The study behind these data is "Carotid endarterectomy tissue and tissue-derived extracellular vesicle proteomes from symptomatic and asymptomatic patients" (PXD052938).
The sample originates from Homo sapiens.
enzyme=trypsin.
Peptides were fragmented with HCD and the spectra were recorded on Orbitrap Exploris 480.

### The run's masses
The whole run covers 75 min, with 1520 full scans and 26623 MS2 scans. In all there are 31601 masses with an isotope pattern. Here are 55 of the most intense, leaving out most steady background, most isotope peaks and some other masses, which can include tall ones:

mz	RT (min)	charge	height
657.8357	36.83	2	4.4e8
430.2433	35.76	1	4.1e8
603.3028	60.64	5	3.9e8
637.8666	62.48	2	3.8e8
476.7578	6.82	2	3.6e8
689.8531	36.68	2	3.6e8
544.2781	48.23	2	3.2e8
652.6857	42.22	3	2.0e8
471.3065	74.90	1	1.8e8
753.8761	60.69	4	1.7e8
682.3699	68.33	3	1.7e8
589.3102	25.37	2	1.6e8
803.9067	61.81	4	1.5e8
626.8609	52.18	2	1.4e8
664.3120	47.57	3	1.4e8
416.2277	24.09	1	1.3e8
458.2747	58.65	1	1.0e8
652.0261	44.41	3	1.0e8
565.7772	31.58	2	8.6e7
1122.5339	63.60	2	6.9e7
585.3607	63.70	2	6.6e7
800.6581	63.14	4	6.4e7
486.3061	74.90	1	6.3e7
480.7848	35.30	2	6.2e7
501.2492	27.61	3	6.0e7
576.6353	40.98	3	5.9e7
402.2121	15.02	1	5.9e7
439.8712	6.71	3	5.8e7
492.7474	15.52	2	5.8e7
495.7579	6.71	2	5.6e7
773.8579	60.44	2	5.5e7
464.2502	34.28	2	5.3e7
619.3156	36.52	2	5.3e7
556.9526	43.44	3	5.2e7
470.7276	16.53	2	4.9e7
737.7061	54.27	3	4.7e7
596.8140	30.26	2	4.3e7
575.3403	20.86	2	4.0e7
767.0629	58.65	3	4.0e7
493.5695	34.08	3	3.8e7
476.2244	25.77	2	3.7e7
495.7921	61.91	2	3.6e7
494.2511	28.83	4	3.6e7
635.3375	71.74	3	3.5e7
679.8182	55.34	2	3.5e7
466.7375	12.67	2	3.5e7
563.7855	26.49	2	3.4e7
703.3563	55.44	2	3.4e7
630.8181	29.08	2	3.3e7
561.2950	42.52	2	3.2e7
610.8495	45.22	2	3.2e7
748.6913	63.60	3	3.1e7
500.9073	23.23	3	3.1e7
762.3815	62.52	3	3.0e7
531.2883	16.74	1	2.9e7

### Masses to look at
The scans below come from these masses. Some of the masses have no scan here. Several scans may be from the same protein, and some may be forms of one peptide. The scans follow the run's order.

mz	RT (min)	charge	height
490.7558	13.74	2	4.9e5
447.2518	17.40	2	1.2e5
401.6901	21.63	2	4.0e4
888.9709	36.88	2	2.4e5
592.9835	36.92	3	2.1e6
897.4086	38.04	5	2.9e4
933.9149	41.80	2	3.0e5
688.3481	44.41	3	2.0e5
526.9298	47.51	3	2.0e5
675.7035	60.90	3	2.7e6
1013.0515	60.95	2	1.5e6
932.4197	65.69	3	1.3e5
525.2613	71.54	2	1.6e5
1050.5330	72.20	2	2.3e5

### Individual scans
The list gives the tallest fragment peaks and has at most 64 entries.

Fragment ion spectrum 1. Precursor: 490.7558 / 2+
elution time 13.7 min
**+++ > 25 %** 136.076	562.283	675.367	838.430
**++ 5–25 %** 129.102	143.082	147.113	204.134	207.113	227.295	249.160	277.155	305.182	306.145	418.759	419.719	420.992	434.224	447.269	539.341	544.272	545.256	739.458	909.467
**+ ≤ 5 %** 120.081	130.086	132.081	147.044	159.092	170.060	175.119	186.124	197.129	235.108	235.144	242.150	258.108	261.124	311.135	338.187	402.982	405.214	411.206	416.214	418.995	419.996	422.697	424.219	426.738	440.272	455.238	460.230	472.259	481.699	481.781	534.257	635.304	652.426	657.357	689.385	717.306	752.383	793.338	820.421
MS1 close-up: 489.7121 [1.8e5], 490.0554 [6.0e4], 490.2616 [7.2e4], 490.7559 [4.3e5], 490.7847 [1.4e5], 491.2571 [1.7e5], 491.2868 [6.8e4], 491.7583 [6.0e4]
Matched peaks: 147.113 -> y(1), 204.134 -> y(2), 305.182 -> y(3), 434.224 -> y(4), 562.283 -> y(5), 675.367 -> y(6), 338.187 -> y(6)(2+), 838.430 -> y(7), 419.719 -> y(7)(2+), 909.467 -> y(8), 455.238 -> y(8)(2+), 143.082 -> b(2), 306.145 -> b(3), 129.102 -> y(1)-H2O, 130.086 -> y(1)-NH3, 186.124 -> y(2)-H2O, 416.214 -> y(4)-H2O, 544.272 -> y(5)-H2O, 545.256 -> y(5)-NH3, 657.357 -> y(6)-H2O, 820.421 -> y(7)-H2O, 411.206 -> y(7)-NH3(2+), 207.113 -> AY-CO internal, 235.108 -> AY internal, 242.150 -> LQ internal, 249.160 -> YL-CO internal, 258.108 -> QE internal, 277.155 -> YL internal, 405.214 -> YLQ internal, 534.257 -> YLQE internal, 136.076 -> imm. Y
First choice: AAYLQETGK
Confidence: very high
Source protein: Annexin A1 (ANXA1, P04083)

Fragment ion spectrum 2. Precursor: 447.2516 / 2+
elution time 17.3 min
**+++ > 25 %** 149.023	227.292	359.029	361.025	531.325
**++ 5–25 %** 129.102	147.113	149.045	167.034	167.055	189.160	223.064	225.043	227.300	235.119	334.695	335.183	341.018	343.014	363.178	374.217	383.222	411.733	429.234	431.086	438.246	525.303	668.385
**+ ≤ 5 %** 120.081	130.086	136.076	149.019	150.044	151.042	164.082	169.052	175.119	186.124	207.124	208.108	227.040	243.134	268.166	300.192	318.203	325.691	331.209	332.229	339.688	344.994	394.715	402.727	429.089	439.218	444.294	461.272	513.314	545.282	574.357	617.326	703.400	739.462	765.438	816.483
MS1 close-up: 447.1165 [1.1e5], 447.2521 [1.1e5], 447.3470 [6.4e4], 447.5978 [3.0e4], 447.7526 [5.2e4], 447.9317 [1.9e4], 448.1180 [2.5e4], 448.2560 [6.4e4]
Matched peaks: 175.119 -> y(1), 531.325 -> y(5), 235.119 -> b(2), 363.178 -> b(3), 513.314 -> y(5)-H2O, 207.124 -> a(2), 335.183 -> a(3), 438.246 -> precursor-H2O(2+)
First choice: HPQVSLGR
Confidence: moderate
Source protein: Mastermind-like domain-containing protein 1 (MAMLD1, Q13495), if the peptide is right
Looks chimeric with: KEPAVLELEGKK, 3+, precursor 447.60. Ions: 147.113 -> y(1), 332.229 -> y(3), 461.272 -> y(4), 525.303 -> b(5), 574.357 -> y(5), 703.400 -> y(6), 816.483 -> y(7)

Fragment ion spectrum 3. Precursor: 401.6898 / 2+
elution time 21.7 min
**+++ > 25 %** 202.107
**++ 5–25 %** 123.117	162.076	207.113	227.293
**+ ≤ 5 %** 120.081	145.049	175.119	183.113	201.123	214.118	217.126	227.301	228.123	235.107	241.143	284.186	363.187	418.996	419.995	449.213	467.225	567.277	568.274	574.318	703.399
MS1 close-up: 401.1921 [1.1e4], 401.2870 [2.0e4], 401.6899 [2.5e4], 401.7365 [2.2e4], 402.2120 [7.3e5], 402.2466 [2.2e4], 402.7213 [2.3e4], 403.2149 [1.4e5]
Matched peaks: 467.225 -> y(4), 568.274 -> y(5), 235.107 -> b(2), 449.213 -> y(4)-H2O, 207.113 -> a(2), 120.081 -> imm. F
First choice: SFTPDHV
Confidence: low
Source protein: Caveolae-associated protein 1 (CAVIN1, Q6NZI2), if the peptide is right

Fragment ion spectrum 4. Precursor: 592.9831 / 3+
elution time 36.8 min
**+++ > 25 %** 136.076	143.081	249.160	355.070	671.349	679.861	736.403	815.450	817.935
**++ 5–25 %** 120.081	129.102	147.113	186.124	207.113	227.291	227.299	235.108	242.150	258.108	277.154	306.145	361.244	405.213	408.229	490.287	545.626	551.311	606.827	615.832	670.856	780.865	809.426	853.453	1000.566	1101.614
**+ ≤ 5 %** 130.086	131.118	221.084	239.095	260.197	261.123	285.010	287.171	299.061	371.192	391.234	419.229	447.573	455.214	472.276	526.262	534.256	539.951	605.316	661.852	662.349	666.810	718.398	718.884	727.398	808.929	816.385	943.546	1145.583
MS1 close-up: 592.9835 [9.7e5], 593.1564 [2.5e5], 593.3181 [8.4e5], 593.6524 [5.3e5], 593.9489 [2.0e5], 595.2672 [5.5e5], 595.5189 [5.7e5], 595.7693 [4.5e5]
Compared with scan 1, this peptide measures about 796.43 Da heavier. The peaks in common include that scan's b(2), b(3) and y(1). Shifted by that mass, divided by the ion's charge: that scan's y(2) to 1000.566 (y(9) here), y(3) to 1101.614 (y(10) here), y(6)(2+) to 736.403 (y(13)(2+) here), y(7)(2+) to 817.935 (y(14)(2+) here), y(8)(2+) to 853.453 (y(15)(2+) here).
Matched peaks: 147.113 -> y(1), 260.197 -> y(2), 361.244 -> y(3), 490.287 -> y(4), 605.316 -> y(5), 718.398 -> y(6), 815.450 -> y(7), 408.229 -> y(7)(2+), 943.546 -> y(8), 472.276 -> y(8)(2+), 1000.566 -> y(9), 1101.614 -> y(10), 551.311 -> y(10)(2+), 615.832 -> y(11)(2+), 679.861 -> y(12)(2+), 736.403 -> y(13)(2+), 817.935 -> y(14)(2+), 545.626 -> y(14)(3+), 853.453 -> y(15)(2+), 143.081 -> b(2), 306.145 -> b(3), 419.229 -> b(4), 129.102 -> y(1)-H2O, 130.086 -> y(1)-NH3, 606.827 -> y(11)-H2O(2+), 670.856 -> y(12)-H2O(2+), 671.349 -> y(12)-NH3(2+), 727.398 -> y(13)-H2O(2+), 808.929 -> y(14)-H2O(2+), 809.426 -> y(14)-NH3(2+), 816.385 -> b(8)-H2O, 391.234 -> a(4), 186.124 -> GK internal, 207.113 -> AY-CO internal, 235.108 -> AY internal, 242.150 -> LQ internal, 249.160 -> YL-CO internal, 258.108 -> QE internal, 277.154 -> YL internal, 287.171 -> TGK internal, 371.192 -> LQE internal, 405.213 -> YLQ internal, 455.214 -> PLDE internal, 534.256 -> YLQE internal, 136.076 -> imm. Y
First choice: AAYLQETGKPLDETLK
Confidence: very high
Source protein: Annexin A1 (ANXA1, P04083)

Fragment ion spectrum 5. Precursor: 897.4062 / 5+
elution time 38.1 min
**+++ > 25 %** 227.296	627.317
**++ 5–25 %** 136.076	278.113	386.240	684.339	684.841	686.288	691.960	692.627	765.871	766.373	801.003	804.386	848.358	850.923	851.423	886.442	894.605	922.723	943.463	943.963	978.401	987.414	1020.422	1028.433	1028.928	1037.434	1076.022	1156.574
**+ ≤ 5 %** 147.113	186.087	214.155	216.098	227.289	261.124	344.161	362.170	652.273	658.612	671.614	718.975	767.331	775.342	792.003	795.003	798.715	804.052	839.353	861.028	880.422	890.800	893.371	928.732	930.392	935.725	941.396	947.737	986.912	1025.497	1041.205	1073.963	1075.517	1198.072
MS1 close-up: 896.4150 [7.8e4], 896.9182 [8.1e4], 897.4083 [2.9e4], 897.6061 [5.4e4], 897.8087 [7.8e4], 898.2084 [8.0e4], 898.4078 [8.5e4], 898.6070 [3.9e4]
Matched peaks: 147.113 -> y(1), 386.240 -> y(4), 1156.574 -> y(11), 627.317 -> y(12)(2+), 684.339 -> y(13)(2+), 765.871 -> y(14)(2+), 850.923 -> y(16)(2+), 886.442 -> y(17)(2+), 943.463 -> y(18)(2+), 1075.517 -> y(20)(2+), 804.052 -> y(22)(3+), 848.358 -> b(14)(2+), 986.912 -> b(16)(2+), 1037.434 -> b(17)(2+), 691.960 -> b(17)(3+), 839.353 -> b(14)-H2O(2+), 978.401 -> b(16)-NH3(2+), 1028.433 -> b(17)-H2O(2+), 1028.928 -> b(17)-NH3(2+), 214.155 -> a(2), 344.161 -> TPY-H2O internal, 362.170 -> TPY internal, 136.076 -> imm. Y, 684.841 -> y(13)(2+) 13C, 766.373 -> y(14)(2+) 13C, 851.423 -> y(16)(2+) 13C, 943.963 -> y(18)(2+) 13C, 987.414 -> b(16)(2+) 13C, 1076.022 -> y(20)(2+) 13C
First choice: QIHM(ox)VHKPDDDTDM(ox)YNTPYTYNAGLYNPPYSAQSHPAAK
Confidence: high
Source protein: Sorbin and SH3 domain-containing protein 2 (SORBS2, O94875)

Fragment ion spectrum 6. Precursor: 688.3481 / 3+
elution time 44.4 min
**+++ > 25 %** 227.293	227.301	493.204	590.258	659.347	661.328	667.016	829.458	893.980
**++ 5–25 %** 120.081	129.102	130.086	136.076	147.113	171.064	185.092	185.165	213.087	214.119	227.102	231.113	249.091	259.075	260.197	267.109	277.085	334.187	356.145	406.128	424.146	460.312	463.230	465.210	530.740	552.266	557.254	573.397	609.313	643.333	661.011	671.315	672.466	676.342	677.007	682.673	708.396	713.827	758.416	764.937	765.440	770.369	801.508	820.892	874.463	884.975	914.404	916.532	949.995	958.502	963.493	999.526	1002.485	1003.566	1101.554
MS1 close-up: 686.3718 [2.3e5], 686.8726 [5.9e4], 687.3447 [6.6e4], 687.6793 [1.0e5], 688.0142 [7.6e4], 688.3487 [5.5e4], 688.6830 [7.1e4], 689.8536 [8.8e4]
Matched peaks: 147.113 -> y(1), 260.197 -> y(2), 460.312 -> y(4), 573.397 -> y(5), 672.466 -> y(6), 801.508 -> y(7), 916.532 -> y(8), 1003.566 -> y(9), 708.396 -> y(12)(2+), 764.937 -> y(13)(2+), 829.458 -> y(14)(2+), 893.980 -> y(15)(2+), 958.502 -> y(16)(2+), 277.085 -> b(2), 406.128 -> b(3), 530.740 -> b(8)(2+), 129.102 -> y(1)-H2O, 130.086 -> y(1)-NH3, 884.975 -> y(15)-H2O(2+), 949.995 -> y(16)-NH3(2+), 213.087 -> b(2)-CH4SO, 259.075 -> b(2)-H2O, 914.404 -> b(7)-H2O, 249.091 -> a(2), 667.016 -> precursor-CH4SO(3+), 682.673 -> precursor-NH3(3+), 765.440 -> y(13)(2+) 13C
First choice: M(ox)EEEIRQQSDEVLTVIK
Confidence: very high
Source protein: Spondin-1 (SPON1, Q9HCB6)

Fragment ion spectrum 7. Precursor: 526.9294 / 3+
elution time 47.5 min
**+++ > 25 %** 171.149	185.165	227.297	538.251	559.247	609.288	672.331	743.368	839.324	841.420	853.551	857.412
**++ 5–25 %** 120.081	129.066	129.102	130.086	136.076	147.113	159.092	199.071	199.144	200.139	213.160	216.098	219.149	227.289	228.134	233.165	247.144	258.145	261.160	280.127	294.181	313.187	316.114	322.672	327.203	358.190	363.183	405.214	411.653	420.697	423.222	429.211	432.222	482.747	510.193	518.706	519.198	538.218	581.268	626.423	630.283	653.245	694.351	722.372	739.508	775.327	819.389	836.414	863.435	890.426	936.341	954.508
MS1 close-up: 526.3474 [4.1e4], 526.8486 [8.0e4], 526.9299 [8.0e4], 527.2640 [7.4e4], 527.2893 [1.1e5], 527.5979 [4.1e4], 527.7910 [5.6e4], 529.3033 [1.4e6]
Matched peaks: 147.113 -> y(1), 294.181 -> y(2), 423.222 -> y(3), 538.251 -> y(4), 609.288 -> y(5), 722.372 -> y(6), 836.414 -> y(7), 559.247 -> b(5), 280.127 -> b(5)(2+), 672.331 -> b(6), 743.368 -> b(7), 857.412 -> b(8), 429.211 -> b(8)(2+), 129.102 -> y(1)-H2O, 130.086 -> y(1)-NH3, 405.214 -> y(3)-H2O, 819.389 -> y(7)-NH3, 890.426 -> y(8)-NH3, 363.183 -> b(7)-H2O(2+), 420.697 -> b(8)-NH3(2+), 316.114 -> ADE internal, 120.081 -> imm. F
First choice: TGREDIANLADEFK
Confidence: very high
Source protein: Aconitate hydratase, mitochondrial (ACO2, Q99798)
Looks chimeric with: VIFLENYR, 2+, precursor 527.29. Ions: 213.160 -> b(2), 581.268 -> y(4), 694.351 -> y(5), 841.420 -> y(6), 954.508 -> y(7)

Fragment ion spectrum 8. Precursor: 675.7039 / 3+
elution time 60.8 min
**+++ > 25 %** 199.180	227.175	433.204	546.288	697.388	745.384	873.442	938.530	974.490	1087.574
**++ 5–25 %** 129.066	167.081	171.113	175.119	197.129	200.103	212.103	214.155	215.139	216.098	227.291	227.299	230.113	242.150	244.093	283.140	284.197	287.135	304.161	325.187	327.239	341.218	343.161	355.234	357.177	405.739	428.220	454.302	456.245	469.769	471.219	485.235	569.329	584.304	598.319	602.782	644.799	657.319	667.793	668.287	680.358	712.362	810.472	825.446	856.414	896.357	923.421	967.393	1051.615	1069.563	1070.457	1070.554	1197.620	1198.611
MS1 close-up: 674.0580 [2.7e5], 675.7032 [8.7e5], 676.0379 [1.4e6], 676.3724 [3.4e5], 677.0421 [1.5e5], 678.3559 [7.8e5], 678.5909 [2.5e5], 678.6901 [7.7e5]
Matched peaks: 175.119 -> y(1), 304.161 -> y(2), 433.204 -> y(3), 546.288 -> y(4), 745.384 -> y(6), 873.442 -> y(7), 974.490 -> y(8), 1087.574 -> y(9), 227.175 -> b(2), 284.197 -> b(3), 355.234 -> b(4), 454.302 -> b(5), 569.329 -> b(6), 697.388 -> b(7), 810.472 -> b(8), 938.530 -> b(9), 1051.615 -> b(10), 287.135 -> y(2)-NH3, 657.319 -> y(5)-NH3, 856.414 -> y(7)-NH3, 428.220 -> y(7)-H2O(2+), 1069.563 -> y(9)-H2O, 1070.554 -> y(9)-NH3, 1197.620 -> y(10)-H2O, 1198.611 -> y(10)-NH3, 680.358 -> b(7)-NH3, 199.180 -> a(2), 327.239 -> a(4), 129.066 -> GA internal, 171.113 -> IG internal, 197.129 -> LT-H2O internal, 200.103 -> QA internal, 212.103 -> TQ-H2O internal, 214.155 -> QI-CO internal, 215.139 -> LT internal, 216.098 -> DQ-CO internal, 230.113 -> TQ internal, 242.150 -> QI internal, 244.093 -> DQ internal, 341.218 -> IGAV internal, 343.161 -> VDQ internal, 357.177 -> DQI internal, 456.245 -> VDQI internal, 485.235 -> DQIQ internal
First choice: IIGAVDQIQLTQAQLEER
Confidence: very high
Source protein: Caveolae-associated protein 1 (CAVIN1, Q6NZI2)

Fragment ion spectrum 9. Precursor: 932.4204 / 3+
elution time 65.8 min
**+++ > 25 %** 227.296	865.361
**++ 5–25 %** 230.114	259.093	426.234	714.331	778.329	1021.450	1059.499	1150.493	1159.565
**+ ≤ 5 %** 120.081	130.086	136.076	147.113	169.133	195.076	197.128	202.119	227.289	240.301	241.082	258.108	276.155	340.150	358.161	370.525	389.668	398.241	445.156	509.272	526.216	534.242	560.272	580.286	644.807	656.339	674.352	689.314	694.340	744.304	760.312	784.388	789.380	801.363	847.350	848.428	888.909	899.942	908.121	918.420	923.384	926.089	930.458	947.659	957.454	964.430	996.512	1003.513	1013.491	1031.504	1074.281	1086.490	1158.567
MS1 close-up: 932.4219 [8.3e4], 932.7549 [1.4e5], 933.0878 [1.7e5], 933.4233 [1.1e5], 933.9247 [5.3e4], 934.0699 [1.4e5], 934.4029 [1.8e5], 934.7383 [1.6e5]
Matched peaks: 147.113 -> y(1), 276.155 -> y(2), 534.242 -> y(4), 778.329 -> y(6), 389.668 -> y(6)(2+), 865.361 -> y(7), 964.430 -> y(8), 1021.450 -> y(9), 1150.493 -> y(10), 230.114 -> b(2), 426.234 -> b(4), 674.352 -> b(6), 789.380 -> b(7), 918.420 -> b(8), 1031.504 -> b(9), 1159.565 -> b(10), 130.086 -> y(1)-NH3, 714.331 -> y(6)-CH4SO, 760.312 -> y(6)-H2O, 801.363 -> y(7)-CH4SO, 847.350 -> y(7)-H2O, 957.454 -> y(9)-CH4SO, 1086.490 -> y(10)-CH4SO, 509.272 -> b(5)-H2O, 656.339 -> b(6)-H2O, 1013.491 -> b(9)-H2O, 202.119 -> a(2), 398.241 -> a(4), 1003.513 -> a(9), 169.133 -> PV-CO internal, 197.128 -> PV internal, 241.082 -> EE-H2O internal, 258.108 -> QE internal, 259.093 -> EE internal, 340.150 -> DEI-H2O internal, 358.161 -> DEI internal, 445.156 -> EEEG internal, 560.272 -> PVTFD internal, 689.314 -> PVTFDE internal, 120.081 -> imm. F
First choice: TQPVTFDEIQEVEEEGVSPM(ox)EEEK
Confidence: very high
Source protein: Uncharacterized protein C11orf96 (C11orf96, Q7Z7L8)

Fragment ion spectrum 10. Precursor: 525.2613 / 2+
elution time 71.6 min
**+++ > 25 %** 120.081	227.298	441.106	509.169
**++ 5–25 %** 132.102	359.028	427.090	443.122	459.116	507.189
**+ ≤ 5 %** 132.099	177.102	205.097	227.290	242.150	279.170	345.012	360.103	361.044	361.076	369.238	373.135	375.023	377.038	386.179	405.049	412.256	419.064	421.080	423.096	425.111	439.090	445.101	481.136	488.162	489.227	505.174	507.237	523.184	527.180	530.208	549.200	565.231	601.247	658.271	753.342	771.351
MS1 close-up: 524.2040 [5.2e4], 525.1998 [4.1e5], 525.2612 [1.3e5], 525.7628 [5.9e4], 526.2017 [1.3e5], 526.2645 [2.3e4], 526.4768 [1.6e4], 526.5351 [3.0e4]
Matched peaks: 132.102 -> y(1), 279.170 -> y(2), 242.150 -> b(2), 601.247 -> b(5), 771.351 -> b(7), 753.342 -> b(7)-H2O, 120.081 -> imm. F
First choice: LQDEDLGFL
Confidence: high
Source protein: Complement factor B (CFB, P00751)

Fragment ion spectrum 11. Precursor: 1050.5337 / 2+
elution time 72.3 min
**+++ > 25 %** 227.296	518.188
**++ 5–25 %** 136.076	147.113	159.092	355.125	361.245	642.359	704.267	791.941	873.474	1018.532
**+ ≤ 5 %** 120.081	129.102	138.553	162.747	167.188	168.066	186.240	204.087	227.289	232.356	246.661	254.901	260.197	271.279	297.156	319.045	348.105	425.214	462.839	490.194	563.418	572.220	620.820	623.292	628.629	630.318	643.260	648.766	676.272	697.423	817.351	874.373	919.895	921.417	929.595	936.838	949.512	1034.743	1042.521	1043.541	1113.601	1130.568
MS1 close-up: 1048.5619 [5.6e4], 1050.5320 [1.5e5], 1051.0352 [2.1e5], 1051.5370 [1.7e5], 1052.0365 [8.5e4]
Matched peaks: 147.113 -> y(1), 260.197 -> y(2), 361.245 -> y(3), 1113.601 -> y(9), 642.359 -> y(11)(2+), 791.941 -> y(13)(2+), 873.474 -> y(14)(2+), 355.125 -> b(4), 518.188 -> b(5), 704.267 -> b(6), 817.351 -> b(7), 874.373 -> b(8), 129.102 -> y(1)-H2O, 490.194 -> a(5), 676.272 -> a(6), 1018.532 -> precursor-CH4SO(2+), 136.076 -> imm. Y, 159.092 -> imm. W
First choice: AD(-h2o)GEYWLGLQNM(ox)HLLTLK
Confidence: low
Lower-ranked matches: ADGE(-h2o)YWLGLQNM(ox)HLLTLK - low
Source protein: Microfibril-associated glycoprotein 4 (MFAP4, P55083)

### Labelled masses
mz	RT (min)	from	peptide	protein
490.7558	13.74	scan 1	AAYLQETGK	ANXA1
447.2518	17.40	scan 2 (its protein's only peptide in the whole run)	HPQVSLGR (uncertain)	MAMLD1, if the peptide is right (rests on one peptide)
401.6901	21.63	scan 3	SFTPDHV (uncertain)	CAVIN1, if the peptide is right
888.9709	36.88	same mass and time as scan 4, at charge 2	AAYLQETGKPLDETLK	ANXA1
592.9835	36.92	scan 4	AAYLQETGKPLDETLK	ANXA1
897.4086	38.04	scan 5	QIHM(ox)VHKPDDDTDM(ox)YNTPYTYNAGLYNPPYSAQSHPAAK	SORBS2
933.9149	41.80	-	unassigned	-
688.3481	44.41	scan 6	M(ox)EEEIRQQSDEVLTVIK	SPON1
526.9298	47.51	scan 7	TGREDIANLADEFK	ACO2
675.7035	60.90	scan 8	IIGAVDQIQLTQAQLEER	CAVIN1
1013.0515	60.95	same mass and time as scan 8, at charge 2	IIGAVDQIQLTQAQLEER	CAVIN1
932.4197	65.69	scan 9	TQPVTFDEIQEVEEEGVSPM(ox)EEEK	C11orf96
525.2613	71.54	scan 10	LQDEDLGFL	CFB
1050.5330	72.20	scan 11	AD(-h2o)GEYWLGLQNM(ox)HLLTLK (site uncertain)	MFAP4

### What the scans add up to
- Scans 1 and 4: 2 peptides of Annexin A1 (ANXA1, P04083). These scans cover residues 82-97 of its 346 residues.